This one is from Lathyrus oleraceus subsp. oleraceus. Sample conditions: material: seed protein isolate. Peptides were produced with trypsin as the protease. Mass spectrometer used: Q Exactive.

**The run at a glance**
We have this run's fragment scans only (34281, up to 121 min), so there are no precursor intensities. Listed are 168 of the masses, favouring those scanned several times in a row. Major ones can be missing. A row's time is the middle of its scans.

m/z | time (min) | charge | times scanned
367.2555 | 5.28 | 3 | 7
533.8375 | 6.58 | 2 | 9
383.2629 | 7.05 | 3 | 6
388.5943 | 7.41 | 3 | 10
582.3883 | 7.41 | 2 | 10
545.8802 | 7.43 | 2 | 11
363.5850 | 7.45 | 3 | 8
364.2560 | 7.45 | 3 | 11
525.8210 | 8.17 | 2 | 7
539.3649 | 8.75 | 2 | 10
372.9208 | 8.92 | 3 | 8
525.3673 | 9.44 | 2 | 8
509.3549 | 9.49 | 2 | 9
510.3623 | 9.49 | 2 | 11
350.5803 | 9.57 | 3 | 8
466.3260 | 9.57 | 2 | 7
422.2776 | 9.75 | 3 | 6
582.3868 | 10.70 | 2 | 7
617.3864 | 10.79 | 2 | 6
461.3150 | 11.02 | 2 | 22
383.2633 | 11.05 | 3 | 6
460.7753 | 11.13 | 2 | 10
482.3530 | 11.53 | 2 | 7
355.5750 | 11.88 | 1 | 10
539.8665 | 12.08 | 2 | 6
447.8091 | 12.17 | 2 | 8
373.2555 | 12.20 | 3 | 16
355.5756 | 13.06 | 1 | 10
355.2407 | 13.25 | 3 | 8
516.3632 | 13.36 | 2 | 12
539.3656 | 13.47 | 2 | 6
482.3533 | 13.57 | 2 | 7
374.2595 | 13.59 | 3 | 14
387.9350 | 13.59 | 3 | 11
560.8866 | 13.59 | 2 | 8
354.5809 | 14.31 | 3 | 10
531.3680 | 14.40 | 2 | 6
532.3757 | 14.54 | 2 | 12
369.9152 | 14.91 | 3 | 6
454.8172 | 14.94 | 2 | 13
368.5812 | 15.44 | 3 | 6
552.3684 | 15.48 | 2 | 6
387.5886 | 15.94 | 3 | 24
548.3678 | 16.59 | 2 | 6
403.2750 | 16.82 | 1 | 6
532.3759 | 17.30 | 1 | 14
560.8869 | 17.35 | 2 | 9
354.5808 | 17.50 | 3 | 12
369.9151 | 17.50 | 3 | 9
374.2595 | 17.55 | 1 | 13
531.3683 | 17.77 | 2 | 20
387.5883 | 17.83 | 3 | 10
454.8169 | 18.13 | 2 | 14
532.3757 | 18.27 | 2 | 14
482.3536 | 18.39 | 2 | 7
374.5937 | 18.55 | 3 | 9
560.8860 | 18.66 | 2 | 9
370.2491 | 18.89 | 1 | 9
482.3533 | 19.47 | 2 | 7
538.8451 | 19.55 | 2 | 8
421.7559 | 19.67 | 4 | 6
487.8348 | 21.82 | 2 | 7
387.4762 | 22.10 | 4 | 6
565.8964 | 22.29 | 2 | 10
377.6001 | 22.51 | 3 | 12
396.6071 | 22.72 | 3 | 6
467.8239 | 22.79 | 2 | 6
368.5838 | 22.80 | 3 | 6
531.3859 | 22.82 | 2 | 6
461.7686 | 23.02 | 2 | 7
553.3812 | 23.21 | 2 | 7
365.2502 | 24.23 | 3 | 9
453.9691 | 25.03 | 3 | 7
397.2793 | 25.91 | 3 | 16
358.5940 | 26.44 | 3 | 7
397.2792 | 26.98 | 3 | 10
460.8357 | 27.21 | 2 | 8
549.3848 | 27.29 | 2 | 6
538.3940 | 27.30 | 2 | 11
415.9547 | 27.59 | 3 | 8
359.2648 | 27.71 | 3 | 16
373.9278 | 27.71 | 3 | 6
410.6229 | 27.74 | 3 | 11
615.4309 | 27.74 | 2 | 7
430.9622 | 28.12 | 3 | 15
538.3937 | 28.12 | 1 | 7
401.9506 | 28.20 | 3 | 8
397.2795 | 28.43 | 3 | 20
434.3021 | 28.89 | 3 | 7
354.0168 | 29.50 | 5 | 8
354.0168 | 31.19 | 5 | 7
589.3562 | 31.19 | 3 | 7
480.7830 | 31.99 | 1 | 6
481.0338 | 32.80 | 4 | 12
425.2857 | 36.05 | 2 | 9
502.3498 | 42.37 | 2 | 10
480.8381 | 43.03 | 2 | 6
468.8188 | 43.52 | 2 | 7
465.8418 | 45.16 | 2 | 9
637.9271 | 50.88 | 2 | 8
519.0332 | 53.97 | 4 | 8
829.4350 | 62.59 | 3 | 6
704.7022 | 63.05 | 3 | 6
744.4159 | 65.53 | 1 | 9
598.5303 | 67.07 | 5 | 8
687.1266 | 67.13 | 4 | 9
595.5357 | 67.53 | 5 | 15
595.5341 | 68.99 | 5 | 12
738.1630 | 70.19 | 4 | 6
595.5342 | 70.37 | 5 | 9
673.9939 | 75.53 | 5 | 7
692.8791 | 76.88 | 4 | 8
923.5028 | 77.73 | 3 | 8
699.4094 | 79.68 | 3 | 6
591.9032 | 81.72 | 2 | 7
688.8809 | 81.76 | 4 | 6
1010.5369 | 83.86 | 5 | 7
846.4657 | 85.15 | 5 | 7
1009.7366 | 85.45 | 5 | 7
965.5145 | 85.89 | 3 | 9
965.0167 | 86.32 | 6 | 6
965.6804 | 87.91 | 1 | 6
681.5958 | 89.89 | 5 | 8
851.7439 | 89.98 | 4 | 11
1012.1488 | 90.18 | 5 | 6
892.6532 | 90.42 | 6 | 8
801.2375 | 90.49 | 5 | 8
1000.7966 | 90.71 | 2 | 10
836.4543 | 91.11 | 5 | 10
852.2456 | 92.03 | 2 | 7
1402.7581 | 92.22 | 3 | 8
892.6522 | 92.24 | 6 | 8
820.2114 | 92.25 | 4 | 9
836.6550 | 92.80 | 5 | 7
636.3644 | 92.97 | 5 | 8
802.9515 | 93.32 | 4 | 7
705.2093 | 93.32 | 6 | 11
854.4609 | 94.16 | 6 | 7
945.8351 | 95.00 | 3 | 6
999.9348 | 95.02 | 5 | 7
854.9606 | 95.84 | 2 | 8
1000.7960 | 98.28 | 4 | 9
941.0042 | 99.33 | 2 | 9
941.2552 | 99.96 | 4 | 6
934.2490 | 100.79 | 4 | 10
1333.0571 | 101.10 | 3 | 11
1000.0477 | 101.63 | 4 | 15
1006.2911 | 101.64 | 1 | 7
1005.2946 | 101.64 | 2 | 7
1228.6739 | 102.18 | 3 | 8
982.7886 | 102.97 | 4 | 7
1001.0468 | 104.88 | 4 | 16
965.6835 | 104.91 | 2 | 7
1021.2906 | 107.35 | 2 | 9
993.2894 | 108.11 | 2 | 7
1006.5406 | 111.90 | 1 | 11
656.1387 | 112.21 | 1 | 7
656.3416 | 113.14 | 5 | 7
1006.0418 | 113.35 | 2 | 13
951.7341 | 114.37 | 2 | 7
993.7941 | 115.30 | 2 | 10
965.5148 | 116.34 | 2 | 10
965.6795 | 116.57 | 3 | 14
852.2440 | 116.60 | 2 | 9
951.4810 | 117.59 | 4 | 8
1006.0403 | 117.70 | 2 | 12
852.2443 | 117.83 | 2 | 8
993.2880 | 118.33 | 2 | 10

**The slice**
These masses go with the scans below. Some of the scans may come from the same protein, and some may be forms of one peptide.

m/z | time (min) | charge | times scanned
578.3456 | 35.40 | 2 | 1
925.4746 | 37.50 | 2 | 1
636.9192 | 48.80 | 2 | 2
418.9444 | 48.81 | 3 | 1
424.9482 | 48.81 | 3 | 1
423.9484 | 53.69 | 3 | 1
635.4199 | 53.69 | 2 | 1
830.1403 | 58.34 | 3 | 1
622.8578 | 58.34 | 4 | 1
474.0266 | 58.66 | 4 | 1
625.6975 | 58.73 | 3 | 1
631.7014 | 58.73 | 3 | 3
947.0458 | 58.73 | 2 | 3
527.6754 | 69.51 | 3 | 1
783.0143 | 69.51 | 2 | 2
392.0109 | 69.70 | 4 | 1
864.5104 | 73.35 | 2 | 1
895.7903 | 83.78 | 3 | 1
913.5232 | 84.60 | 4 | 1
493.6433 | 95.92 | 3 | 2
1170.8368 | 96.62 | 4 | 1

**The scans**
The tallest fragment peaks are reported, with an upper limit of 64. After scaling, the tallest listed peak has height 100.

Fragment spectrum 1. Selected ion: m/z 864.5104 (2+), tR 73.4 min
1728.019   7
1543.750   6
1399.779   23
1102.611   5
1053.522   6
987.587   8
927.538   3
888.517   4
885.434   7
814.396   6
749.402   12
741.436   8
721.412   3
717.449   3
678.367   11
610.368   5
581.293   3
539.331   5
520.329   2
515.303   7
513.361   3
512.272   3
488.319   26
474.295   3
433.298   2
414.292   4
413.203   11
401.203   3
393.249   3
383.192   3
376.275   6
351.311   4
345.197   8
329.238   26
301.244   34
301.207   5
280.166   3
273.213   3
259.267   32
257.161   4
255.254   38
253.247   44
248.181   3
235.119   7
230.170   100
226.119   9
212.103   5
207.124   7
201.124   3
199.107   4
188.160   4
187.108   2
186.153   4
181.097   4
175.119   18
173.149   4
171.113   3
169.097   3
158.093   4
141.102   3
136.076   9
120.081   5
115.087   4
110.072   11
Sequence: (+229.16)-VPTVDVSVVDLTVR
Chance of being right: 99%
From: Glyceraldehyde-3-phosphate dehydrogenase, cytosolic (GAPC1, P34922)
Peak assignments:
1728.019   7 (precursor)
1543.750   6 (unknown)
1399.779   23 (y13)
1102.611   5 (y10)
1053.522   6 (unknown)
987.587   8 (y9)
927.538   3 (b7)
888.517   4 (y8)
885.434   7 (unknown)
814.396   6 (unknown)
749.402   12 (unknown)
741.436   8 (b5)
721.412   3 (unknown)
717.449   3 (unknown)
678.367   11 (unknown)
610.368   5 (unknown)
581.293   3 (unknown)
539.331   5 (unknown)
520.329   2 (unknown)
515.303   7 (unknown)
513.361   3 (unknown)
512.272   3 (int. PTVDV)
488.319   26 (y4)
474.295   3 (unknown)
433.298   2 (unknown)
414.292   4 (unknown)
413.203   11 (int. PTVD)
401.203   3 (int. VDVS)
393.249   3 (unknown)
383.192   3 (unknown)
376.275   6 (unknown)
351.311   4 (unknown)
345.197   8 (unknown)
329.238   26 (b1)
301.244   34 (a1)
301.207   5 (unknown)
280.166   3 (unknown)
273.213   3 (unknown)
259.267   32 (unknown)
257.161   4 (y2-NH3)
255.254   38 (unknown)
253.247   44 (unknown)
248.181   3 (unknown)
235.119   7 (unknown)
230.170   100 (intact tag)
226.119   9 (unknown)
212.103   5 (unknown)
207.124   7 (unknown)
201.124   3 (unknown)
199.107   4 (unknown)
188.160   4 (unknown)
187.108   2 (unknown)
186.153   4 (unknown)
181.097   4 (unknown)
175.119   18 (y1)
173.149   4 (unknown)
171.113   3 (unknown)
169.097   3 (unknown)
158.093   4 (y1-NH3)
141.102   3 (unknown)
136.076   9 (unknown)
120.081   5 (unknown)
115.087   4 (unknown)
110.072   11 (unknown)

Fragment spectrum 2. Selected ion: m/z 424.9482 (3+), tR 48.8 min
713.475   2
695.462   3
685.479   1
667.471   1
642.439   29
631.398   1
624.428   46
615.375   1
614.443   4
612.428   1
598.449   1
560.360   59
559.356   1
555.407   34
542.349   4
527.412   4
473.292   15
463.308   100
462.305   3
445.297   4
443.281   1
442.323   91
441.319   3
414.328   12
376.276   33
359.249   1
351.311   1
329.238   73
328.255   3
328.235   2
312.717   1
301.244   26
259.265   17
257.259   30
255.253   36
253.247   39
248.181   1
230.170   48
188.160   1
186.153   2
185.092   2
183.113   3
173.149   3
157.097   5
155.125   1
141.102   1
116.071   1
Sequence: (+229.16)-VIISAPSK(+229.16)
Chance of being right: 99%
From: Glyceraldehyde-3-phosphate dehydrogenase, cytosolic (GAPC1, P34922)
Peak assignments:
713.475   2 (b5)
695.462   3 (b5-H2O)
685.479   1 (a5)
667.471   1 (unknown)
642.439   29 (b4)
631.398   1 (y4)
624.428   46 (b4-H2O)
615.375   1 (unknown)
614.443   4 (a4)
612.428   1 (unknown)
598.449   1 (unknown)
560.360   59 (y3)
559.356   1 (unknown)
555.407   34 (b3)
542.349   4 (y3-H2O)
527.412   4 (a3)
473.292   15 (unknown)
463.308   100 (y2)
462.305   3 (unknown)
445.297   4 (y2-H2O)
443.281   1 (unknown)
442.323   91 (b2)
441.319   3 (unknown)
414.328   12 (a2)
376.276   33 (y1)
359.249   1 (y1-NH3)
351.311   1 (unknown)
329.238   73 (b1)
328.255   3 (unknown)
328.235   2 (unknown)
312.717   1 (unknown)
301.244   26 (a1)
259.265   17 (unknown)
257.259   30 (unknown)
255.253   36 (unknown)
253.247   39 (unknown)
248.181   1 (unknown)
230.170   48 (intact tag)
188.160   1 (unknown)
186.153   2 (unknown)
185.092   2 (int. PS)
183.113   3 (unknown)
173.149   3 (unknown)
157.097   5 (int. PS-CO)
155.125   1 (unknown)
141.102   1 (unknown)
116.071   1 (unknown)

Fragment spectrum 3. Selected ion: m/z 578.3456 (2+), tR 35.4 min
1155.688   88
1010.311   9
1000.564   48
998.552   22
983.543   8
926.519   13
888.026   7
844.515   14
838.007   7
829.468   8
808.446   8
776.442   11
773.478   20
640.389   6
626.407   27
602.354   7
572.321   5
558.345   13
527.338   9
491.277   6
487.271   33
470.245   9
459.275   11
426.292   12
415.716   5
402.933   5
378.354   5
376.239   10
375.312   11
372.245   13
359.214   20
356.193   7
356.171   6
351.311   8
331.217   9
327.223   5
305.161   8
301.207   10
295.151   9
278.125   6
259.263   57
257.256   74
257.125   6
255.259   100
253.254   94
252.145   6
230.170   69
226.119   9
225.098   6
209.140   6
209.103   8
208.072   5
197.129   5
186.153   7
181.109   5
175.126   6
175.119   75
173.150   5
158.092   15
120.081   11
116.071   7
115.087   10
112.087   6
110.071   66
Sequence: (+229.16)-PVTVFAHR
Chance of being right: 99%
From: Glyceraldehyde-3-phosphate dehydrogenase, cytosolic (GAPC1, P34922)
Peak assignments:
1155.688   88 (precursor)
1010.311   9 (unknown)
1000.564   48 (unknown)
998.552   22 (unknown)
983.543   8 (unknown)
926.519   13 (unknown)
888.026   7 (unknown)
844.515   14 (b6)
838.007   7 (unknown)
829.468   8 (y7)
808.446   8 (unknown)
776.442   11 (unknown)
773.478   20 (b5)
640.389   6 (unknown)
626.407   27 (b4)
602.354   7 (unknown)
572.321   5 (unknown)
558.345   13 (unknown)
527.338   9 (b3)
491.277   6 (unknown)
487.271   33 (unknown)
470.245   9 (unknown)
459.275   11 (unknown)
426.292   12 (b2)
415.716   5 (unknown)
402.933   5 (unknown)
378.354   5 (unknown)
376.239   10 (unknown)
375.312   11 (unknown)
372.245   13 (unknown)
359.214   20 (unknown)
356.193   7 (unknown)
356.171   6 (int. FAH)
351.311   8 (unknown)
331.217   9 (unknown)
327.223   5 (b1)
305.161   8 (unknown)
301.207   10 (unknown)
295.151   9 (y2-NH3)
278.125   6 (unknown)
259.263   57 (unknown)
257.256   74 (unknown)
257.125   6 (unknown)
255.259   100 (unknown)
253.254   94 (unknown)
252.145   6 (unknown)
230.170   69 (intact tag)
226.119   9 (unknown)
225.098   6 (unknown)
209.140   6 (unknown)
209.103   8 (unknown)
208.072   5 (unknown)
197.129   5 (unknown)
186.153   7 (unknown)
181.109   5 (unknown)
175.126   6 (unknown)
175.119   75 (y1)
173.150   5 (unknown)
158.092   15 (y1-NH3)
120.081   11 (Imm-F)
116.071   7 (unknown)
115.087   10 (unknown)
112.087   6 (Imm-R-NH3)
110.071   66 (Imm-H)

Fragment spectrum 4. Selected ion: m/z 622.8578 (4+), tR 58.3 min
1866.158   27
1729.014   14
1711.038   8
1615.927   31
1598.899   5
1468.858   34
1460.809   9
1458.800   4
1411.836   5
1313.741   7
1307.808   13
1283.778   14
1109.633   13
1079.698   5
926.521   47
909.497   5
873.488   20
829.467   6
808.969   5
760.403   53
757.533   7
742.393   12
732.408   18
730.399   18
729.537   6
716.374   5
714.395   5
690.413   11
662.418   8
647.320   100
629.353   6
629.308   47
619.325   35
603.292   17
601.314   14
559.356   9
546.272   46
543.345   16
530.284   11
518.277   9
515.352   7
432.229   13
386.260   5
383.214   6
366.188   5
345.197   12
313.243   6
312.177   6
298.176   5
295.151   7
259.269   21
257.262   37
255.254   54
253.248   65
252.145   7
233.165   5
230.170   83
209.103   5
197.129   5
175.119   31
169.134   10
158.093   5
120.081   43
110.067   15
Sequence: (+229.16)-DSNTLLFGQK(+229.16)PVTVFAHR
Chance of being right: 99%
From: Glyceraldehyde-3-phosphate dehydrogenase, cytosolic (GAPC1, P34922)
Peak assignments:
1866.158   27 (unknown)
1729.014   14 (y13)
1711.038   8 (unknown)
1615.927   31 (y12)
1598.899   5 (y12-NH3)
1468.858   34 (y11)
1460.809   9 (unknown)
1458.800   4 (unknown)
1411.836   5 (y10)
1313.741   7 (unknown)
1307.808   13 (unknown)
1283.778   14 (y9)
1109.633   13 (unknown)
1079.698   5 (unknown)
926.521   47 (y8)
909.497   5 (y8-NH3)
873.488   20 (b6)
829.467   6 (y7)
808.969   5 (unknown)
760.403   53 (b5)
757.533   7 (unknown)
742.393   12 (b5-H2O)
732.408   18 (a5)
730.399   18 (y6)
729.537   6 (unknown)
716.374   5 (unknown)
714.395   5 (unknown)
690.413   11 (int. FGQK(+229.16))
662.418   8 (unknown)
647.320   100 (b4)
629.353   6 (y5)
629.308   47 (b4-H2O)
619.325   35 (a4)
603.292   17 (unknown)
601.314   14 (unknown)
559.356   9 (unknown)
546.272   46 (b3)
543.345   16 (int. GQK(+229.16))
530.284   11 (y4)
518.277   9 (a3)
515.352   7 (unknown)
432.229   13 (b2)
386.260   5 (unknown)
383.214   6 (y3)
366.188   5 (y3-NH3)
345.197   12 (b1)
313.243   6 (unknown)
312.177   6 (y2)
298.176   5 (int. PVT)
295.151   7 (y2-NH3)
259.269   21 (unknown)
257.262   37 (unknown)
255.254   54 (unknown)
253.248   65 (unknown)
252.145   7 (unknown)
233.165   5 (unknown)
230.170   83 (intact tag)
209.103   5 (int. AH)
197.129   5 (int. PV)
175.119   31 (y1)
169.134   10 (int. PV-CO)
158.093   5 (y1-NH3)
120.081   43 (Imm-F)
110.067   15 (unknown)

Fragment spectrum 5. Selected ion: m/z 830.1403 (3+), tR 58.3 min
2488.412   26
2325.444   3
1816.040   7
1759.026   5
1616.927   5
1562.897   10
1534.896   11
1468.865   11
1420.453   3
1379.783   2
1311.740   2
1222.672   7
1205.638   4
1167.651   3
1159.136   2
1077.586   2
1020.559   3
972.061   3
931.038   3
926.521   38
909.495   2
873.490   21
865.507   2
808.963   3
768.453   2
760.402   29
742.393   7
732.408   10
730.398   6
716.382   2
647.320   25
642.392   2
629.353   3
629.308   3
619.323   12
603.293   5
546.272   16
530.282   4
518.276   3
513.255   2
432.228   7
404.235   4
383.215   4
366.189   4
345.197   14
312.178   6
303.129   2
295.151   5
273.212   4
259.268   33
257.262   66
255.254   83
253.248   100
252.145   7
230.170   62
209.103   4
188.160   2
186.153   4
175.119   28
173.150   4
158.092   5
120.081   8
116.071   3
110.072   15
Same neutral mass as scan 4, in a different charge state and at about the same time. The peaks in common include that scan's y1, y2, y3, y4, y5, y6, y8 and y11.
Sequence: (+229.16)-DSNTLLFGQK(+229.16)PVTVFAHR
Chance of being right: 99%
From: Glyceraldehyde-3-phosphate dehydrogenase, cytosolic (GAPC1, P34922)
Peak assignments:
2488.412   26 (precursor)
2325.444   3 (unknown)
1816.040   7 (unknown)
1759.026   5 (b12)
1616.927   5 (unknown)
1562.897   10 (b10)
1534.896   11 (a10)
1468.865   11 (y11)
1420.453   3 (unknown)
1379.783   2 (unknown)
1311.740   2 (unknown)
1222.672   7 (unknown)
1205.638   4 (b9)
1167.651   3 (unknown)
1159.136   2 (unknown)
1077.586   2 (b8)
1020.559   3 (b7)
972.061   3 (unknown)
931.038   3 (unknown)
926.521   38 (y8)
909.495   2 (y8-NH3)
873.490   21 (b6)
865.507   2 (unknown)
808.963   3 (unknown)
768.453   2 (unknown)
760.402   29 (b5)
742.393   7 (b5-H2O)
732.408   10 (a5)
730.398   6 (y6)
716.382   2 (unknown)
647.320   25 (b4)
642.392   2 (y9^2+)
629.353   3 (y5)
629.308   3 (b4-H2O)
619.323   12 (a4)
603.293   5 (unknown)
546.272   16 (b3)
530.282   4 (y4)
518.276   3 (a3)
513.255   2 (y4-NH3)
432.228   7 (b2)
404.235   4 (a2)
383.215   4 (y3)
366.189   4 (y3-NH3)
345.197   14 (b1)
312.178   6 (y2)
303.129   2 (int. SNT)
295.151   5 (y2-NH3)
273.212   4 (unknown)
259.268   33 (unknown)
257.262   66 (unknown)
255.254   83 (unknown)
253.248   100 (unknown)
252.145   7 (unknown)
230.170   62 (intact tag)
209.103   4 (unknown)
188.160   2 (unknown)
186.153   4 (unknown)
175.119   28 (y1)
173.150   4 (unknown)
158.092   5 (y1-NH3)
120.081   8 (Imm-F)
116.071   3 (unknown)
110.072   15 (Imm-H)

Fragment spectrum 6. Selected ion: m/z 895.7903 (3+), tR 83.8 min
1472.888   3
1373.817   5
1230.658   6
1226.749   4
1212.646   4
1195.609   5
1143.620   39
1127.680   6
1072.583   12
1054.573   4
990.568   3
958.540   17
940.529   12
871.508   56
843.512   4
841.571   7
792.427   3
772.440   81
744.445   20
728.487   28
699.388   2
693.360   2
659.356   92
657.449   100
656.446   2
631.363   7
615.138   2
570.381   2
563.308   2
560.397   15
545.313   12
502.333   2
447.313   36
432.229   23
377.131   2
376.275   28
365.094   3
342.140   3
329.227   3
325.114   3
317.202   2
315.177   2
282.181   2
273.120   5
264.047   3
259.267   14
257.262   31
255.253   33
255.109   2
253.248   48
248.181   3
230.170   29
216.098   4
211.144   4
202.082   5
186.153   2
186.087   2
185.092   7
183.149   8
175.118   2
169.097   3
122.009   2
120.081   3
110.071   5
Sequence: [+229.1629]-SDLNIVSNASC[+45.9877]TTNC[+45.9877]LAPLAK[+229.1629]
Chance of being right: 90%
From: a variant or close relative of Glyceraldehyde-3-phosphate dehydrogenase, cytosolic (GAPC1, P34922)
Peak assignments:
1472.888   3 (unknown)
1373.817   5 (unknown)
1230.658   6 (b10)
1226.749   4 (unknown)
1212.646   4 (b10-H2O)
1195.609   5 (unknown)
1143.620   39 (b9)
1127.680   6 (unknown)
1072.583   12 (b8)
1054.573   4 (b8-H2O)
990.568   3 (y7)
958.540   17 (b7)
940.529   12 (b7-H2O)
871.508   56 (b6)
843.512   4 (a6)
841.571   7 (y6)
792.427   3 (unknown)
772.440   81 (b5)
744.445   20 (a5)
728.487   28 (y5)
699.388   2 (unknown)
693.360   2 (unknown)
659.356   92 (b4)
657.449   100 (y4)
656.446   2 (unknown)
631.363   7 (a4)
615.138   2 (unknown)
570.381   2 (unknown)
563.308   2 (unknown)
560.397   15 (y3)
545.313   12 (b3)
502.333   2 (unknown)
447.313   36 (y2)
432.229   23 (b2)
377.131   2 (int. NC[+45.9877]L)
376.275   28 (y1)
365.094   3 (int. TNC[+45.9877])
342.140   3 (unknown)
329.227   3 (y4^2+)
325.114   3 (unknown)
317.202   2 (b1)
315.177   2 (unknown)
282.181   2 (int. LAP)
273.120   5 (int. SNA)
264.047   3 (int. NC[+45.9877])
259.267   14 (unknown)
257.262   31 (unknown)
255.253   33 (unknown)
255.109   2 (int. SNA-H2O)
253.248   48 (unknown)
248.181   3 (unknown)
230.170   29 (intact tag)
216.098   4 (int. TN)
211.144   4 (int. PL)
202.082   5 (int. SN)
186.153   2 (unknown)
186.087   2 (int. NA)
185.092   7 (unknown)
183.149   8 (int. PL-CO)
175.118   2 (unknown)
169.097   3 (int. AP)
122.009   2 (unknown)
120.081   3 (unknown)
110.071   5 (unknown)

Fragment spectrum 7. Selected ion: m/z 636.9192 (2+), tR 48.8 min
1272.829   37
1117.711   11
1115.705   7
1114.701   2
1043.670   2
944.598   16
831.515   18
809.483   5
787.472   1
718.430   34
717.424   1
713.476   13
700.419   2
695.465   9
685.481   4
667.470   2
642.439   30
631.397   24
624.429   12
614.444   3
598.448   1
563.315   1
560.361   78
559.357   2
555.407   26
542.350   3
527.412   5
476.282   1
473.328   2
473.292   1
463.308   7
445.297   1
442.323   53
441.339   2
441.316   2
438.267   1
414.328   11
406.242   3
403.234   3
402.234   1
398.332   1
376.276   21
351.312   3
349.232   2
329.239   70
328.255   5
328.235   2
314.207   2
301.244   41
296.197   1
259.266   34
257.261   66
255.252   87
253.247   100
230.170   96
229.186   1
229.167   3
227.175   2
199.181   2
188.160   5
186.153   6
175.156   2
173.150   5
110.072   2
The same neutral mass as scan 2, in a different charge state and at about the same time. Recurring here: scan 2's b2, b3, b4, b5, y1, y2, y3 and y4.
Sequence: (+229.16)-VIISAPSK(+229.16)
Chance of being right: 99%
From: Glyceraldehyde-3-phosphate dehydrogenase, cytosolic (GAPC1, P34922)
Peak assignments:
1272.829   37 (precursor)
1117.711   11 (unknown)
1115.705   7 (unknown)
1114.701   2 (unknown)
1043.670   2 (unknown)
944.598   16 (y7)
831.515   18 (y6)
809.483   5 (unknown)
787.472   1 (unknown)
718.430   34 (y5)
717.424   1 (unknown)
713.476   13 (b5)
700.419   2 (y5-H2O)
695.465   9 (b5-H2O)
685.481   4 (a5)
667.470   2 (unknown)
642.439   30 (b4)
631.397   24 (y4)
624.429   12 (b4-H2O)
614.444   3 (a4)
598.448   1 (unknown)
563.315   1 (unknown)
560.361   78 (y3)
559.357   2 (unknown)
555.407   26 (b3)
542.350   3 (y3-H2O)
527.412   5 (a3)
476.282   1 (unknown)
473.328   2 (unknown)
473.292   1 (unknown)
463.308   7 (y2)
445.297   1 (y2-H2O)
442.323   53 (b2)
441.339   2 (unknown)
441.316   2 (unknown)
438.267   1 (unknown)
414.328   11 (a2)
406.242   3 (unknown)
403.234   3 (unknown)
402.234   1 (unknown)
398.332   1 (unknown)
376.276   21 (y1)
351.312   3 (unknown)
349.232   2 (unknown)
329.239   70 (b1)
328.255   5 (unknown)
328.235   2 (unknown)
314.207   2 (int. IIS)
301.244   41 (a1)
296.197   1 (int. IIS-H2O)
259.266   34 (unknown)
257.261   66 (unknown)
255.252   87 (unknown)
253.247   100 (unknown)
230.170   96 (intact tag)
229.186   1 (unknown)
229.167   3 (unknown)
227.175   2 (int. II)
199.181   2 (int. II-CO)
188.160   5 (unknown)
186.153   6 (unknown)
175.156   2 (unknown)
173.150   5 (unknown)
110.072   2 (unknown)

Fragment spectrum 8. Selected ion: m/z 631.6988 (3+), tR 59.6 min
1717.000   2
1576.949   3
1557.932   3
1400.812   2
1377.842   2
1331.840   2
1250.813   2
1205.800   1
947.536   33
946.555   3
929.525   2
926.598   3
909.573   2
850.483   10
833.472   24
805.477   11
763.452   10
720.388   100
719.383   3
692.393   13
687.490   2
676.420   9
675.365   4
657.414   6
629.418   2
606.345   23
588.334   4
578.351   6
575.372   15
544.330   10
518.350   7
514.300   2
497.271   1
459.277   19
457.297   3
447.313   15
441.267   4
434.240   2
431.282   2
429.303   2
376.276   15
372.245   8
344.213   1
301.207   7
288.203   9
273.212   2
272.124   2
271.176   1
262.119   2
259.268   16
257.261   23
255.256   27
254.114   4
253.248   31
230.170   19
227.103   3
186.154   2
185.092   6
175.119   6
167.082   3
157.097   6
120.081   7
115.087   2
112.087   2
Sequence: (+229.16)-AASFNIIPSSTGAAK(+229.16)
Chance of being right: 99%
From: Glyceraldehyde-3-phosphate dehydrogenase, cytosolic (GAPC1, P34922)
Peak assignments:
1717.000   2 (unknown)
1576.949   3 (unknown)
1557.932   3 (unknown)
1400.812   2 (unknown)
1377.842   2 (unknown)
1331.840   2 (unknown)
1250.813   2 (unknown)
1205.800   1 (unknown)
947.536   33 (y8)
946.555   3 (b7)
929.525   2 (b7-NH3)
926.598   3 (unknown)
909.573   2 (unknown)
850.483   10 (y7)
833.472   24 (b6)
805.477   11 (a6)
763.452   10 (y6)
720.388   100 (b5)
719.383   3 (unknown)
692.393   13 (a5)
687.490   2 (unknown)
676.420   9 (y5)
675.365   4 (unknown)
657.414   6 (unknown)
629.418   2 (unknown)
606.345   23 (b4)
588.334   4 (b4-H2O)
578.351   6 (y10-H2O^2+)
575.372   15 (y4)
544.330   10 (unknown)
518.350   7 (y3)
514.300   2 (unknown)
497.271   1 (unknown)
459.277   19 (b3)
457.297   3 (unknown)
447.313   15 (y2)
441.267   4 (b3-H2O)
434.240   2 (unknown)
431.282   2 (a3)
429.303   2 (y2-H2O)
376.276   15 (y1)
372.245   8 (b2)
344.213   1 (unknown)
301.207   7 (b1)
288.203   9 (unknown)
273.212   2 (a1)
272.124   2 (int. PSS)
271.176   1 (unknown)
262.119   2 (int. FN)
259.268   16 (unknown)
257.261   23 (unknown)
255.256   27 (unknown)
254.114   4 (int. PSS-H2O)
253.248   31 (unknown)
230.170   19 (intact tag)
227.103   3 (unknown)
186.154   2 (unknown)
185.092   6 (int. PS)
175.119   6 (unknown)
167.082   3 (int. PS-H2O)
157.097   6 (int. PS-CO)
120.081   7 (Imm-F)
115.087   2 (unknown)
112.087   2 (unknown)

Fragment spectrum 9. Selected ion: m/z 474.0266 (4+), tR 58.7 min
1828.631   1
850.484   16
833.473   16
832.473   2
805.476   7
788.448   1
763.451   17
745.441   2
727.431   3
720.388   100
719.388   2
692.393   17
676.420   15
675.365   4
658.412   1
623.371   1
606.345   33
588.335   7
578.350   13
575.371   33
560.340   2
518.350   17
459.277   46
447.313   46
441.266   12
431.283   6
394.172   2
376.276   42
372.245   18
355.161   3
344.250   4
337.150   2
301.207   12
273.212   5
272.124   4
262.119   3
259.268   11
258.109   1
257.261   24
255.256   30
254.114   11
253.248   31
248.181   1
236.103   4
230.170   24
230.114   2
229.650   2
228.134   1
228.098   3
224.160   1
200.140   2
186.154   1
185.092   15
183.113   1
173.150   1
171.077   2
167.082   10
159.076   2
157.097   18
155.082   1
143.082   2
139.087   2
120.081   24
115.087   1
The same neutral mass as scan 8, in a different charge state. Shared peaks include scan 8's b6, y1, y2, y3, y4, y5, y6 and y7.
Sequence: (+229.16)-AASFNIIPSSTGAAK(+229.16)
Chance of being right: 99%
From: Glyceraldehyde-3-phosphate dehydrogenase, cytosolic (GAPC1, P34922)
Peak assignments:
1828.631   1 (unknown)
850.484   16 (y7)
833.473   16 (b6)
832.473   2 (y7-H2O)
805.476   7 (a6)
788.448   1 (unknown)
763.451   17 (y6)
745.441   2 (y6-H2O)
727.431   3 (unknown)
720.388   100 (b5)
719.388   2 (unknown)
692.393   17 (a5)
676.420   15 (y5)
675.365   4 (unknown)
658.412   1 (y5-H2O)
623.371   1 (unknown)
606.345   33 (b4)
588.335   7 (b4-H2O)
578.350   13 (y10-H2O^2+)
575.371   33 (y4)
560.340   2 (unknown)
518.350   17 (y3)
459.277   46 (b3)
447.313   46 (y2)
441.266   12 (b3-H2O)
431.283   6 (a3)
394.172   2 (unknown)
376.276   42 (y1)
372.245   18 (b2)
355.161   3 (unknown)
344.250   4 (a2)
337.150   2 (unknown)
301.207   12 (b1)
273.212   5 (a1)
272.124   4 (int. PSS)
262.119   3 (int. FN)
259.268   11 (unknown)
258.109   1 (unknown)
257.261   24 (unknown)
255.256   30 (unknown)
254.114   11 (int. PSS-H2O)
253.248   31 (unknown)
248.181   1 (unknown)
236.103   4 (unknown)
230.170   24 (intact tag)
230.114   2 (int. TGA)
229.650   2 (unknown)
228.134   1 (int. NI)
228.098   3 (unknown)
224.160   1 (y2^2+)
200.140   2 (int. NI-CO)
186.154   1 (unknown)
185.092   15 (int. PS)
183.113   1 (unknown)
173.150   1 (unknown)
171.077   2 (unknown)
167.082   10 (int. PS-H2O)
159.076   2 (int. AS)
157.097   18 (int. PS-CO)
155.082   1 (unknown)
143.082   2 (int. AA)
139.087   2 (unknown)
120.081   24 (Imm-F)
115.087   1 (int. AA-CO)

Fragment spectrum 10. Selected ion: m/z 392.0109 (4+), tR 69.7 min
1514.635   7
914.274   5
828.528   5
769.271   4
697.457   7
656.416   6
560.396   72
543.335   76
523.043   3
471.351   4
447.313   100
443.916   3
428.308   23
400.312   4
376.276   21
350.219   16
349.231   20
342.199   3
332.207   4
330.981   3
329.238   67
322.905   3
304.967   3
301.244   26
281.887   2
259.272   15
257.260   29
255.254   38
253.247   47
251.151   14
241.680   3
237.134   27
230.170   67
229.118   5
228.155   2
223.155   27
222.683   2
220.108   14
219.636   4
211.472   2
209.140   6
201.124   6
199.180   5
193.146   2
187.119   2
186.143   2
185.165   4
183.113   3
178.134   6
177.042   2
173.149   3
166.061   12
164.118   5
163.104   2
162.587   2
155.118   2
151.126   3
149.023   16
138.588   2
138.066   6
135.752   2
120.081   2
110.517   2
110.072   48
Sequence: (+229.16)-VVDLIVHIAK(+229.16)
Chance of being right: 99%
From: Glyceraldehyde-3-phosphate dehydrogenase, cytosolic (GAPC1, P34922)
Peak assignments:
1514.635   7 (unknown)
914.274   5 (unknown)
828.528   5 (unknown)
769.271   4 (unknown)
697.457   7 (y4)
656.416   6 (b4)
560.396   72 (y3)
543.335   76 (b3)
523.043   3 (unknown)
471.351   4 (unknown)
447.313   100 (y2)
443.916   3 (unknown)
428.308   23 (b2)
400.312   4 (a2)
376.276   21 (y1)
350.219   16 (int. IVH)
349.231   20 (y4^2+)
342.199   3 (unknown)
332.207   4 (unknown)
330.981   3 (unknown)
329.238   67 (b1)
322.905   3 (unknown)
304.967   3 (unknown)
301.244   26 (a1)
281.887   2 (unknown)
259.272   15 (unknown)
257.260   29 (unknown)
255.254   38 (unknown)
253.247   47 (unknown)
251.151   14 (int. HI)
241.680   3 (unknown)
237.134   27 (int. VH)
230.170   67 (intact tag)
229.118   5 (int. DL)
228.155   2 (unknown)
223.155   27 (int. HI-CO)
222.683   2 (unknown)
220.108   14 (unknown)
219.636   4 (unknown)
211.472   2 (unknown)
209.140   6 (int. VH-CO)
201.124   6 (int. DL-CO)
199.180   5 (unknown)
193.146   2 (unknown)
187.119   2 (unknown)
186.143   2 (unknown)
185.165   4 (unknown)
183.113   3 (unknown)
178.134   6 (unknown)
177.042   2 (unknown)
173.149   3 (unknown)
166.061   12 (unknown)
164.118   5 (unknown)
163.104   2 (unknown)
162.587   2 (unknown)
155.118   2 (unknown)
151.126   3 (unknown)
149.023   16 (unknown)
138.588   2 (unknown)
138.066   6 (unknown)
135.752   2 (unknown)
120.081   2 (unknown)
110.517   2 (unknown)
110.072   48 (Imm-H)

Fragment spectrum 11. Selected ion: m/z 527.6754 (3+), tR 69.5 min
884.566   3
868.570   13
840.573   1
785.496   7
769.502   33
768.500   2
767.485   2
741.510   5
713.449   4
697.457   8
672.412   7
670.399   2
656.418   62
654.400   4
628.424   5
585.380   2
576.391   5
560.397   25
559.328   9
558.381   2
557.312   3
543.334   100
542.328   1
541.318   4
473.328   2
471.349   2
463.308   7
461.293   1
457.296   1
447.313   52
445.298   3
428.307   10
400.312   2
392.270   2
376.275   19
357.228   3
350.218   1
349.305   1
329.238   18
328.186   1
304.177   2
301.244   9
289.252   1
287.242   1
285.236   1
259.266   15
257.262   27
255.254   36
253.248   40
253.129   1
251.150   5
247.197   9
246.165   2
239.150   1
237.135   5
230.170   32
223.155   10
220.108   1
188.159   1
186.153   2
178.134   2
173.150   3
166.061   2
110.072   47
Against scan 10, this peptide measures about 15.99 Da heavier. The peaks in common include scan 10's b1, b2, b3, b4, y1, y2 and y3. Moved by the same mass, divided by the ion's charge: scan 10's y4 to 713.449, y4^2+ to 357.228.
Sequence: (+229.16)-VVDLIVH(+15.99)IAK(+229.16)
Chance of being right: 70%
From: Glyceraldehyde-3-phosphate dehydrogenase, cytosolic (GAPC1, P34922), if the peptide is right
Peak assignments:
884.566   3 (unknown)
868.570   13 (b6)
840.573   1 (a6)
785.496   7 (unknown)
769.502   33 (b5)
768.500   2 (unknown)
767.485   2 (unknown)
741.510   5 (a5)
713.449   4 (y4)
697.457   8 (unknown)
672.412   7 (unknown)
670.399   2 (unknown)
656.418   62 (b4)
654.400   4 (unknown)
628.424   5 (a4)
585.380   2 (unknown)
576.391   5 (unknown)
560.397   25 (y3)
559.328   9 (unknown)
558.381   2 (unknown)
557.312   3 (unknown)
543.334   100 (b3)
542.328   1 (unknown)
541.318   4 (unknown)
473.328   2 (unknown)
471.349   2 (unknown)
463.308   7 (y6^2+)
461.293   1 (unknown)
457.296   1 (unknown)
447.313   52 (y2)
445.298   3 (unknown)
428.307   10 (b2)
400.312   2 (a2)
392.270   2 (unknown)
376.275   19 (y1)
357.228   3 (y4^2+)
350.218   1 (unknown)
349.305   1 (unknown)
329.238   18 (b1)
328.186   1 (int. VDL)
304.177   2 (unknown)
301.244   9 (a1)
289.252   1 (unknown)
287.242   1 (unknown)
285.236   1 (unknown)
259.266   15 (unknown)
257.262   27 (unknown)
255.254   36 (unknown)
253.248   40 (unknown)
253.129   1 (int. VH(+15.99))
251.150   5 (unknown)
247.197   9 (unknown)
246.165   2 (unknown)
239.150   1 (unknown)
237.135   5 (unknown)
230.170   32 (intact tag)
223.155   10 (unknown)
220.108   1 (unknown)
188.159   1 (unknown)
186.153   2 (unknown)
178.134   2 (unknown)
173.150   3 (unknown)
166.061   2 (unknown)
110.072   47 (Imm-H)

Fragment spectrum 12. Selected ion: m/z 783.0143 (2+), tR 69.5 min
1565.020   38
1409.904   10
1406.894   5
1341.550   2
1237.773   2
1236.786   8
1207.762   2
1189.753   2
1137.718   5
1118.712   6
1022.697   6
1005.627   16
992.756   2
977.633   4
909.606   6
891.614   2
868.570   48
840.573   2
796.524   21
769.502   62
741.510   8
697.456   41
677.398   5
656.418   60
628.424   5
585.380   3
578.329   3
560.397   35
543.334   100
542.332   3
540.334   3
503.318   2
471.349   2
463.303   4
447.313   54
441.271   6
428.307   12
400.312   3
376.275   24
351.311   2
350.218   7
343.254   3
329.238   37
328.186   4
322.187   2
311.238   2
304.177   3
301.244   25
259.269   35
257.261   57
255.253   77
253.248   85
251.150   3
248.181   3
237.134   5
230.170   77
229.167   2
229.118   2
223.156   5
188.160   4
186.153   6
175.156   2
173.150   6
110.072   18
The same neutral mass as scan 10, in a different charge state and at about the same time. Shared peaks include that scan's b1, b2, b3, b4, y1, y2, y3 and y4.
Sequence: (+229.16)-VVDLIVHIAK(+229.16)
Chance of being right: 99%
From: Glyceraldehyde-3-phosphate dehydrogenase, cytosolic (GAPC1, P34922)
Peak assignments:
1565.020   38 (precursor)
1409.904   10 (unknown)
1406.894   5 (unknown)
1341.550   2 (unknown)
1237.773   2 (unknown)
1236.786   8 (y9)
1207.762   2 (unknown)
1189.753   2 (b9)
1137.718   5 (y8)
1118.712   6 (b8)
1022.697   6 (y7)
1005.627   16 (b7)
992.756   2 (unknown)
977.633   4 (a7)
909.606   6 (y6)
891.614   2 (unknown)
868.570   48 (b6)
840.573   2 (a6)
796.524   21 (y5)
769.502   62 (b5)
741.510   8 (a5)
697.456   41 (y4)
677.398   5 (unknown)
656.418   60 (b4)
628.424   5 (a4)
585.380   3 (unknown)
578.329   3 (unknown)
560.397   35 (y3)
543.334   100 (b3)
542.332   3 (unknown)
540.334   3 (unknown)
503.318   2 (b7^2+)
471.349   2 (unknown)
463.303   4 (int. LIVH)
447.313   54 (y2)
441.271   6 (int. VDLI)
428.307   12 (b2)
400.312   3 (a2)
376.275   24 (y1)
351.311   2 (unknown)
350.218   7 (int. IVH)
343.254   3 (unknown)
329.238   37 (b1)
328.186   4 (int. VDL)
322.187   2 (int. HIA)
311.238   2 (unknown)
304.177   3 (unknown)
301.244   25 (a1)
259.269   35 (unknown)
257.261   57 (unknown)
255.253   77 (unknown)
253.248   85 (unknown)
251.150   3 (int. HI)
248.181   3 (unknown)
237.134   5 (int. VH)
230.170   77 (intact tag)
229.167   2 (unknown)
229.118   2 (int. DL)
223.156   5 (int. HI-CO)
188.160   4 (unknown)
186.153   6 (unknown)
175.156   2 (unknown)
173.150   6 (unknown)
110.072   18 (Imm-H)

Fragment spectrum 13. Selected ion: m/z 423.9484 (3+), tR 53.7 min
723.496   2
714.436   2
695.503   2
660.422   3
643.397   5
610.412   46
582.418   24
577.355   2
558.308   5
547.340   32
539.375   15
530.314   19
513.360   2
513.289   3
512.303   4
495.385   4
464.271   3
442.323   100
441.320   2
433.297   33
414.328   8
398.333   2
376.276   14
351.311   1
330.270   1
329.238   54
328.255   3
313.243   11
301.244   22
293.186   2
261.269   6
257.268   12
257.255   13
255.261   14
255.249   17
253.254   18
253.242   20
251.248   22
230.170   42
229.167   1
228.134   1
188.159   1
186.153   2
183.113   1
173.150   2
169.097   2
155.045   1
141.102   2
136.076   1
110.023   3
Sequence: (+229.16)-VLPALNGK(+229.16)
Chance of being right: 99%
From: Glyceraldehyde-3-phosphate dehydrogenase, cytosolic (GAPC1, P34922)
Peak assignments:
723.496   2 (b5)
714.436   2 (y5-NH3)
695.503   2 (a5)
660.422   3 (y4)
643.397   5 (y4-NH3)
610.412   46 (b4)
582.418   24 (a4)
577.355   2 (unknown)
558.308   5 (unknown)
547.340   32 (y3)
539.375   15 (b3)
530.314   19 (y3-NH3)
513.360   2 (unknown)
513.289   3 (unknown)
512.303   4 (unknown)
495.385   4 (unknown)
464.271   3 (unknown)
442.323   100 (b2)
441.320   2 (unknown)
433.297   33 (y2)
414.328   8 (a2)
398.333   2 (unknown)
376.276   14 (y1)
351.311   1 (unknown)
330.270   1 (unknown)
329.238   54 (b1)
328.255   3 (unknown)
313.243   11 (unknown)
301.244   22 (a1)
293.186   2 (unknown)
261.269   6 (unknown)
257.268   12 (unknown)
257.255   13 (unknown)
255.261   14 (unknown)
255.249   17 (unknown)
253.254   18 (unknown)
253.242   20 (unknown)
251.248   22 (unknown)
230.170   42 (intact tag)
229.167   1 (unknown)
228.134   1 (int. LN)
188.159   1 (unknown)
186.153   2 (unknown)
183.113   1 (unknown)
173.150   2 (unknown)
169.097   2 (int. PA)
155.045   1 (unknown)
141.102   2 (int. PA-CO)
136.076   1 (unknown)
110.023   3 (unknown)

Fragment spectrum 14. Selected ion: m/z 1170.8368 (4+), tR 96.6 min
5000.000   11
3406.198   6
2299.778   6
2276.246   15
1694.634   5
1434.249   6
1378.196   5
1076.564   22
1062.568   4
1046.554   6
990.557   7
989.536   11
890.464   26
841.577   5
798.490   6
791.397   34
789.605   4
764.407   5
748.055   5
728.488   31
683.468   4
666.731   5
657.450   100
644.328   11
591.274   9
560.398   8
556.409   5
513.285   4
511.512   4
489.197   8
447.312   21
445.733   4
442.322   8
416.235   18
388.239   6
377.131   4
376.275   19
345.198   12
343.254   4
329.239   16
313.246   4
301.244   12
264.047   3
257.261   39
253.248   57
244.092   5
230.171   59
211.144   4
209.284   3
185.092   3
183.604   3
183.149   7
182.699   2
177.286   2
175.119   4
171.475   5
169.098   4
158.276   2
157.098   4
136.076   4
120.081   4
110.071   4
Sequence: [+229.1629]-DAPMFVVGVNENEYK[+229.1629]PEFDIISNASC[+45.9877]TTNC[+45.9877]LAPLAK[+229.1629]
Chance of being right: 90%
From: Glyceraldehyde-3-phosphate dehydrogenase, cytosolic (GAPC1, P34922)
Peak assignments:
5000.000   11 (unknown)
3406.198   6 (unknown)
2299.778   6 (unknown)
2276.246   15 (unknown)
1694.634   5 (unknown)
1434.249   6 (unknown)
1378.196   5 (unknown)
1076.564   22 (b15^2+)
1062.568   4 (unknown)
1046.554   6 (b8)
990.557   7 (unknown)
989.536   11 (b7)
890.464   26 (b6)
841.577   5 (y6)
798.490   6 (unknown)
791.397   34 (b5)
789.605   4 (unknown)
764.407   5 (unknown)
748.055   5 (unknown)
728.488   31 (y5)
683.468   4 (unknown)
666.731   5 (unknown)
657.450   100 (y4)
644.328   11 (b4)
591.274   9 (unknown)
560.398   8 (y3)
556.409   5 (unknown)
513.285   4 (b3)
511.512   4 (unknown)
489.197   8 (int. PEFD)
447.312   21 (y2)
445.733   4 (unknown)
442.322   8 (unknown)
416.235   18 (b2)
388.239   6 (a2)
377.131   4 (int. NC[+45.9877]L)
376.275   19 (y1)
345.198   12 (b1)
343.254   4 (unknown)
329.239   16 (unknown)
313.246   4 (unknown)
301.244   12 (unknown)
264.047   3 (int. NC[+45.9877])
257.261   39 (unknown)
253.248   57 (unknown)
244.092   5 (int. NE)
230.171   59 (intact tag)
211.144   4 (int. PL)
209.284   3 (unknown)
185.092   3 (unknown)
183.604   3 (unknown)
183.149   7 (int. PL-CO)
182.699   2 (unknown)
177.286   2 (unknown)
175.119   4 (unknown)
171.475   5 (unknown)
169.098   4 (int. AP)
158.276   2 (unknown)
157.098   4 (int. VG)
136.076   4 (Imm-Y)
120.081   4 (Imm-F)
110.071   4 (unknown)

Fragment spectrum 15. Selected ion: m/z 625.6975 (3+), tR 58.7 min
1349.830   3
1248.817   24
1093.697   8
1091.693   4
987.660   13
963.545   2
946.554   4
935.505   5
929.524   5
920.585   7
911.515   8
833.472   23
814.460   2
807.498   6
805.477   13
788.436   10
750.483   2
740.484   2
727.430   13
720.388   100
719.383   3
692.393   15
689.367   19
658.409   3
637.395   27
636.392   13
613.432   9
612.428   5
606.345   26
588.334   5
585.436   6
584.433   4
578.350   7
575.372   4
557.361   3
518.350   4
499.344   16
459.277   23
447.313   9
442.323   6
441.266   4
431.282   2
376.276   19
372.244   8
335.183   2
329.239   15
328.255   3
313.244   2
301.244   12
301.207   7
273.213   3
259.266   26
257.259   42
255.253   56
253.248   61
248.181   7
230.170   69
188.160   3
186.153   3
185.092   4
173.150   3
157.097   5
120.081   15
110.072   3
Relative to scan 8, the neutral mass is about 18.00 Da lighter. Recurring here: scan 8's b4, b5, b6, b7, y1, y2, y3 and y4. Moved by the same mass: scan 8's y5 to 658.409, y8 to 929.524.
Sequence: (+229.16)-AASFNIIPSST(-18.01)GAAK(+229.16)
Chance of being right: 65%
Other possibilities: (+229.16)-AASFNIIPSS(-18.01)TGAAK(+229.16) (20%)
From: Glyceraldehyde-3-phosphate dehydrogenase, cytosolic (GAPC1, P34922)
Peak assignments for the leading candidate:
1349.830   3 (unknown)
1248.817   24 (unknown)
1093.697   8 (unknown)
1091.693   4 (unknown)
987.660   13 (unknown)
963.545   2 (unknown)
946.554   4 (b7)
935.505   5 (unknown)
929.524   5 (y8)
920.585   7 (unknown)
911.515   8 (y8-H2O)
833.472   23 (b6)
814.460   2 (y7-H2O)
807.498   6 (unknown)
805.477   13 (a6)
788.436   10 (unknown)
750.483   2 (unknown)
740.484   2 (unknown)
727.430   13 (y6-H2O)
720.388   100 (b5)
719.383   3 (unknown)
692.393   15 (a5)
689.367   19 (unknown)
658.409   3 (y5)
637.395   27 (unknown)
636.392   13 (unknown)
613.432   9 (unknown)
612.428   5 (unknown)
606.345   26 (b4)
588.334   5 (b4-H2O)
585.436   6 (unknown)
584.433   4 (unknown)
578.350   7 (y10^2+)
575.372   4 (y4)
557.361   3 (y4-H2O)
518.350   4 (y3)
499.344   16 (unknown)
459.277   23 (b3)
447.313   9 (y2)
442.323   6 (unknown)
441.266   4 (b3-H2O)
431.282   2 (a3)
376.276   19 (y1)
372.244   8 (b2)
335.183   2 (unknown)
329.239   15 (unknown)
328.255   3 (unknown)
313.244   2 (unknown)
301.244   12 (unknown)
301.207   7 (b1)
273.213   3 (a1)
259.266   26 (unknown)
257.259   42 (unknown)
255.253   56 (unknown)
253.248   61 (unknown)
248.181   7 (unknown)
230.170   69 (intact tag)
188.160   3 (unknown)
186.153   3 (unknown)
185.092   4 (unknown)
173.150   3 (unknown)
157.097   5 (unknown)
120.081   15 (Imm-F)
110.072   3 (unknown)

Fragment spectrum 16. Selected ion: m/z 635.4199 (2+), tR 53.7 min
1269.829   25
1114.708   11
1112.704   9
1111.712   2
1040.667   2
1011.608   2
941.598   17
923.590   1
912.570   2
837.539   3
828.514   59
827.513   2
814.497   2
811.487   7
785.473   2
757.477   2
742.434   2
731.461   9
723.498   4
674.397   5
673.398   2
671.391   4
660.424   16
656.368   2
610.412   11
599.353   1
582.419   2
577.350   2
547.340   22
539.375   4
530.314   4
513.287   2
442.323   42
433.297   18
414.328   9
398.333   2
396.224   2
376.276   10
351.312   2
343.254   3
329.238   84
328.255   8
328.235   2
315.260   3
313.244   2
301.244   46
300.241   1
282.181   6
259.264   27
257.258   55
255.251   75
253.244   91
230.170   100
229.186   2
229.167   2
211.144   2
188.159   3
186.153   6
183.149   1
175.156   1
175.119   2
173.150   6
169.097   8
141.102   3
The same neutral mass as scan 13, at another charge and at about the same time. Recurring here: that scan's b2, b3, b4, b5, y1, y2, y3 and y4.
Sequence: (+229.16)-VLPALNGK(+229.16)
Chance of being right: 99%
From: Glyceraldehyde-3-phosphate dehydrogenase, cytosolic (GAPC1, P34922)
Peak assignments:
1269.829   25 (precursor)
1114.708   11 (unknown)
1112.704   9 (unknown)
1111.712   2 (unknown)
1040.667   2 (unknown)
1011.608   2 (unknown)
941.598   17 (y7)
923.590   1 (unknown)
912.570   2 (unknown)
837.539   3 (b6)
828.514   59 (y6)
827.513   2 (unknown)
814.497   2 (unknown)
811.487   7 (y6-NH3)
785.473   2 (unknown)
757.477   2 (unknown)
742.434   2 (unknown)
731.461   9 (y5)
723.498   4 (b5)
674.397   5 (unknown)
673.398   2 (unknown)
671.391   4 (unknown)
660.424   16 (y4)
656.368   2 (unknown)
610.412   11 (b4)
599.353   1 (unknown)
582.419   2 (a4)
577.350   2 (unknown)
547.340   22 (y3)
539.375   4 (b3)
530.314   4 (y3-NH3)
513.287   2 (unknown)
442.323   42 (b2)
433.297   18 (y2)
414.328   9 (a2)
398.333   2 (unknown)
396.224   2 (int. PALN)
376.276   10 (y1)
351.312   2 (unknown)
343.254   3 (unknown)
329.238   84 (b1)
328.255   8 (unknown)
328.235   2 (unknown)
315.260   3 (unknown)
313.244   2 (unknown)
301.244   46 (a1)
300.241   1 (unknown)
282.181   6 (int. LPA)
259.264   27 (unknown)
257.258   55 (unknown)
255.251   75 (unknown)
253.244   91 (unknown)
230.170   100 (intact tag)
229.186   2 (unknown)
229.167   2 (unknown)
211.144   2 (int. LP)
188.159   3 (unknown)
186.153   6 (unknown)
183.149   1 (int. LP-CO)
175.156   1 (unknown)
175.119   2 (unknown)
173.150   6 (unknown)
169.097   8 (int. PA)
141.102   3 (int. PA-CO)

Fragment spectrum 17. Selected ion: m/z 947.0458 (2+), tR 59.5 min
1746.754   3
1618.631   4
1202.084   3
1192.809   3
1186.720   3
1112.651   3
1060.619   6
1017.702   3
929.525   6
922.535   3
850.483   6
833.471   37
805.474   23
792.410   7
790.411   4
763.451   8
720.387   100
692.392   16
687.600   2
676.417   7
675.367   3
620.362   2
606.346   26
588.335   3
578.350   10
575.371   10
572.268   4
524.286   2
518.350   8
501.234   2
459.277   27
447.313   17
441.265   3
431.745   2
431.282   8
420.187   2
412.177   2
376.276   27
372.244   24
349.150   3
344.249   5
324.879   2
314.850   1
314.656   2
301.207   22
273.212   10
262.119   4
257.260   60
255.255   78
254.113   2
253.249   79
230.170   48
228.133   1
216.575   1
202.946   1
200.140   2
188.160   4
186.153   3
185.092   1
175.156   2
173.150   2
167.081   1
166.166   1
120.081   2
Same neutral mass as scan 9, at another charge. The peaks in common include scan 9's b6, y1, y2, y3, y4, y5, y6 and y7.
Sequence: (+229.16)-AASFNIIPSSTGAAK(+229.16)
Chance of being right: 99%
From: Glyceraldehyde-3-phosphate dehydrogenase, cytosolic (GAPC1, P34922)
Peak assignments:
1746.754   3 (unknown)
1618.631   4 (unknown)
1202.084   3 (unknown)
1192.809   3 (unknown)
1186.720   3 (unknown)
1112.651   3 (unknown)
1060.619   6 (y9)
1017.702   3 (unknown)
929.525   6 (b7-NH3)
922.535   3 (unknown)
850.483   6 (y7)
833.471   37 (b6)
805.474   23 (a6)
792.410   7 (unknown)
790.411   4 (unknown)
763.451   8 (y6)
720.387   100 (b5)
692.392   16 (a5)
687.600   2 (unknown)
676.417   7 (y5)
675.367   3 (unknown)
620.362   2 (unknown)
606.346   26 (b4)
588.335   3 (b4-H2O)
578.350   10 (y10-H2O^2+)
575.371   10 (y4)
572.268   4 (unknown)
524.286   2 (unknown)
518.350   8 (y3)
501.234   2 (int. PSSTGA)
459.277   27 (b3)
447.313   17 (y2)
441.265   3 (b3-H2O)
431.745   2 (unknown)
431.282   8 (a3)
420.187   2 (int. ASFN)
412.177   2 (unknown)
376.276   27 (y1)
372.244   24 (b2)
349.150   3 (int. SFN)
344.249   5 (a2)
324.879   2 (unknown)
314.850   1 (unknown)
314.656   2 (unknown)
301.207   22 (b1)
273.212   10 (a1)
262.119   4 (int. FN)
257.260   60 (unknown)
255.255   78 (unknown)
254.113   2 (unknown)
253.249   79 (unknown)
230.170   48 (intact tag)
228.133   1 (int. NI)
216.575   1 (unknown)
202.946   1 (unknown)
200.140   2 (int. NI-CO)
188.160   4 (unknown)
186.153   3 (unknown)
185.092   1 (int. PS)
175.156   2 (unknown)
173.150   2 (unknown)
167.081   1 (int. PS-H2O)
166.166   1 (unknown)
120.081   2 (Imm-F)

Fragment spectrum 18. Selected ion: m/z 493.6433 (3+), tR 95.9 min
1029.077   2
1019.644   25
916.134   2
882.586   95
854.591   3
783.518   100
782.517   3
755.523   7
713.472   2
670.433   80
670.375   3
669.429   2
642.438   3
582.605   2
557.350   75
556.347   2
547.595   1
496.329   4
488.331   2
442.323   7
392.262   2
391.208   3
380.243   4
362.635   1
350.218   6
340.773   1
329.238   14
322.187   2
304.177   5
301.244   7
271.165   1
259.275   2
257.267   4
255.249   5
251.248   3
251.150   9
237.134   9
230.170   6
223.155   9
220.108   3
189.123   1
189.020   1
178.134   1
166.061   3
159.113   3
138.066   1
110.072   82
Sequence: (+229.16)-VIDLIVHIASVA
Chance of being right: 99%
From: a variant or close relative of Glyceraldehyde-3-phosphate dehydrogenase, cytosolic (GAPC1, P34922)
Peak assignments:
1029.077   2 (unknown)
1019.644   25 (b7)
916.134   2 (unknown)
882.586   95 (b6)
854.591   3 (a6)
783.518   100 (b5)
782.517   3 (unknown)
755.523   7 (a5)
713.472   2 (unknown)
670.433   80 (b4)
670.375   3 (unknown)
669.429   2 (unknown)
642.438   3 (a4)
582.605   2 (unknown)
557.350   75 (b3)
556.347   2 (unknown)
547.595   1 (unknown)
496.329   4 (unknown)
488.331   2 (unknown)
442.323   7 (b2)
392.262   2 (unknown)
391.208   3 (unknown)
380.243   4 (unknown)
362.635   1 (unknown)
350.218   6 (int. IVH)
340.773   1 (unknown)
329.238   14 (b1)
322.187   2 (int. HIA)
304.177   5 (unknown)
301.244   7 (a1)
271.165   1 (unknown)
259.275   2 (unknown)
257.267   4 (unknown)
255.249   5 (unknown)
251.248   3 (unknown)
251.150   9 (int. HI)
237.134   9 (int. VH)
230.170   6 (intact tag)
223.155   9 (int. HI-CO)
220.108   3 (unknown)
189.123   1 (y2)
189.020   1 (unknown)
178.134   1 (unknown)
166.061   3 (unknown)
159.113   3 (unknown)
138.066   1 (unknown)
110.072   82 (Imm-H)

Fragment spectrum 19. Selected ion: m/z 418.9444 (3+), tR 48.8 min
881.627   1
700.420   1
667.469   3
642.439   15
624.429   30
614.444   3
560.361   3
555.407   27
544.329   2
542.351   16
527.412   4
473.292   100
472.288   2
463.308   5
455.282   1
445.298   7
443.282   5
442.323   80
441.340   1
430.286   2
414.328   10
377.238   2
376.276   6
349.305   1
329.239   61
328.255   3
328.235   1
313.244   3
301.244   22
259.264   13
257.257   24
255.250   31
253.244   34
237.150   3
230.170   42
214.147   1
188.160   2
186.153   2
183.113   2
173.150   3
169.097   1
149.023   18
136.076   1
Sequence: no reliable match

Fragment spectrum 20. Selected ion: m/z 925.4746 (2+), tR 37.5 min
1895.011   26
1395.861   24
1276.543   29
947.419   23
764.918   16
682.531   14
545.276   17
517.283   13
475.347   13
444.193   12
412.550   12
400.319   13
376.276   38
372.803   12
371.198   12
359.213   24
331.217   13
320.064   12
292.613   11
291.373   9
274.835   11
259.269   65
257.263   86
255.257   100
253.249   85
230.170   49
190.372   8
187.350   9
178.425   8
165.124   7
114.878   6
Sequence: no reliable match

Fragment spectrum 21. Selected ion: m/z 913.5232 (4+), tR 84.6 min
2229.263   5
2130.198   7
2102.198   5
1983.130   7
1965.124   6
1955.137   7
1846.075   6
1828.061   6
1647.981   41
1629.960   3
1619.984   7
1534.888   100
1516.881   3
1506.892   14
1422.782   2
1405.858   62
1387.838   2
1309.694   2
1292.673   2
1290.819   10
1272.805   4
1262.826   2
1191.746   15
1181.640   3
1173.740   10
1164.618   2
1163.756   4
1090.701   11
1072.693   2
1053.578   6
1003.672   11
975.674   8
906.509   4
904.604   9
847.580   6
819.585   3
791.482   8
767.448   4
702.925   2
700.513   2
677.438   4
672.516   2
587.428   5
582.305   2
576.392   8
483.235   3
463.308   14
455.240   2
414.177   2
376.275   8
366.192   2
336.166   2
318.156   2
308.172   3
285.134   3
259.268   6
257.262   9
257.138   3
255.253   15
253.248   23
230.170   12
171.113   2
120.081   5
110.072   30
Sequence: (+229.16)-K(+229.16)LFGVSTVDEIPTHFVLQQFDNTLSK(+229.16)
Chance of being right: 90%
From: Protein transport protein Sec24-like At4g32640 (KIW84_066222, A0A9D4WF72)
Peak assignments:
2229.263   5 (b16)
2130.198   7 (b15)
2102.198   5 (a15)
1983.130   7 (b14)
1965.124   6 (b14-H2O)
1955.137   7 (a14)
1846.075   6 (b13)
1828.061   6 (b13-H2O)
1647.981   41 (b11)
1629.960   3 (b11-H2O)
1619.984   7 (a11)
1534.888   100 (b10)
1516.881   3 (b10-H2O)
1506.892   14 (a10)
1422.782   2 (y10)
1405.858   62 (unknown)
1387.838   2 (b9-H2O)
1309.694   2 (y9)
1292.673   2 (y9-NH3)
1290.819   10 (b8)
1272.805   4 (b8-H2O)
1262.826   2 (a8)
1191.746   15 (b7)
1181.640   3 (y8)
1173.740   10 (b7-H2O)
1164.618   2 (y8-NH3)
1163.756   4 (a7)
1090.701   11 (b6)
1072.693   2 (b6-H2O)
1053.578   6 (y7)
1003.672   11 (b5)
975.674   8 (a5)
906.509   4 (y6)
904.604   9 (b4)
847.580   6 (b3)
819.585   3 (a3)
791.482   8 (y5)
767.448   4 (unknown)
702.925   2 (unknown)
700.513   2 (b2)
677.438   4 (y4)
672.516   2 (a2)
587.428   5 (b1)
582.305   2 (int. PTHFV)
576.392   8 (y3)
483.235   3 (int. PTHF)
463.308   14 (y2)
455.240   2 (unknown)
414.177   2 (unknown)
376.275   8 (y1)
366.192   2 (unknown)
336.166   2 (int. PTH)
318.156   2 (int. PTH-H2O)
308.172   3 (unknown)
285.134   3 (int. HF)
259.268   6 (unknown)
257.262   9 (unknown)
257.138   3 (int. HF-CO)
255.253   15 (unknown)
253.248   23 (unknown)
230.170   12 (intact tag)
171.113   2 (unknown)
120.081   5 (Imm-F)
110.072   30 (Imm-H)

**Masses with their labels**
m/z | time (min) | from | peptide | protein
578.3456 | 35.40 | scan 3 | (+229.16)-PVTVFAHR | GAPC1
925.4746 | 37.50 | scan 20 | unknown | -
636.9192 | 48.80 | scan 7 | (+229.16)-VIISAPSK(+229.16) | GAPC1
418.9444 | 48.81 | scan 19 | unknown | -
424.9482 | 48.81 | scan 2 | (+229.16)-VIISAPSK(+229.16) | GAPC1
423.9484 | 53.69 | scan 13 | (+229.16)-VLPALNGK(+229.16) | GAPC1
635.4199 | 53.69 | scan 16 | (+229.16)-VLPALNGK(+229.16) | GAPC1
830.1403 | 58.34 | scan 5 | (+229.16)-DSNTLLFGQK(+229.16)PVTVFAHR | GAPC1
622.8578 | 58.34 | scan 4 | (+229.16)-DSNTLLFGQK(+229.16)PVTVFAHR | GAPC1
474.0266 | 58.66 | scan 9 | (+229.16)-AASFNIIPSSTGAAK(+229.16) | GAPC1
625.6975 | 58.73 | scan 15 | (+229.16)-AASFNIIPSST(-18.01)GAAK(+229.16) (site uncertain) | GAPC1
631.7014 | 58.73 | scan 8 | (+229.16)-AASFNIIPSSTGAAK(+229.16) | GAPC1
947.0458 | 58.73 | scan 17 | (+229.16)-AASFNIIPSSTGAAK(+229.16) | GAPC1
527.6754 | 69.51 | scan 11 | (+229.16)-VVDLIVH(+15.99)IAK(+229.16) (uncertain) | GAPC1, if the peptide is right
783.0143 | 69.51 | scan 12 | (+229.16)-VVDLIVHIAK(+229.16) | GAPC1
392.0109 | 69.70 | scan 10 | (+229.16)-VVDLIVHIAK(+229.16) | GAPC1
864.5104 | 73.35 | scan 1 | (+229.16)-VPTVDVSVVDLTVR | GAPC1
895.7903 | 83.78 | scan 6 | [+229.1629]-SDLNIVSNASC[+45.9877]TTNC[+45.9877]LAPLAK[+229.1629] | a variant or close relative of GAPC1
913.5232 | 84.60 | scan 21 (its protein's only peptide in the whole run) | (+229.16)-K(+229.16)LFGVSTVDEIPTHFVLQQFDNTLSK(+229.16) | Protein transport protein Sec24-like At4g32640 (A0A9D4WF72) (rests on one peptide)
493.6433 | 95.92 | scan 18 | (+229.16)-VIDLIVHIASVA | a variant or close relative of GAPC1
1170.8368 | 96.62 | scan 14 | [+229.1629]-DAPMFVVGVNENEYK[+229.1629]PEFDIISNASC[+45.9877]TTNC[+45.9877]LAPLAK[+229.1629] | GAPC1

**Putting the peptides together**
- Scans 1, 2, 3, 4, 5, 6, 7, 8, 9, 10, 12, 13, 14, 15, 16, 17 and 18: 10 peptides of Glyceraldehyde-3-phosphate dehydrogenase, cytosolic (GAPC1, P34922) or of its close relatives. Scan 11 may belong here too.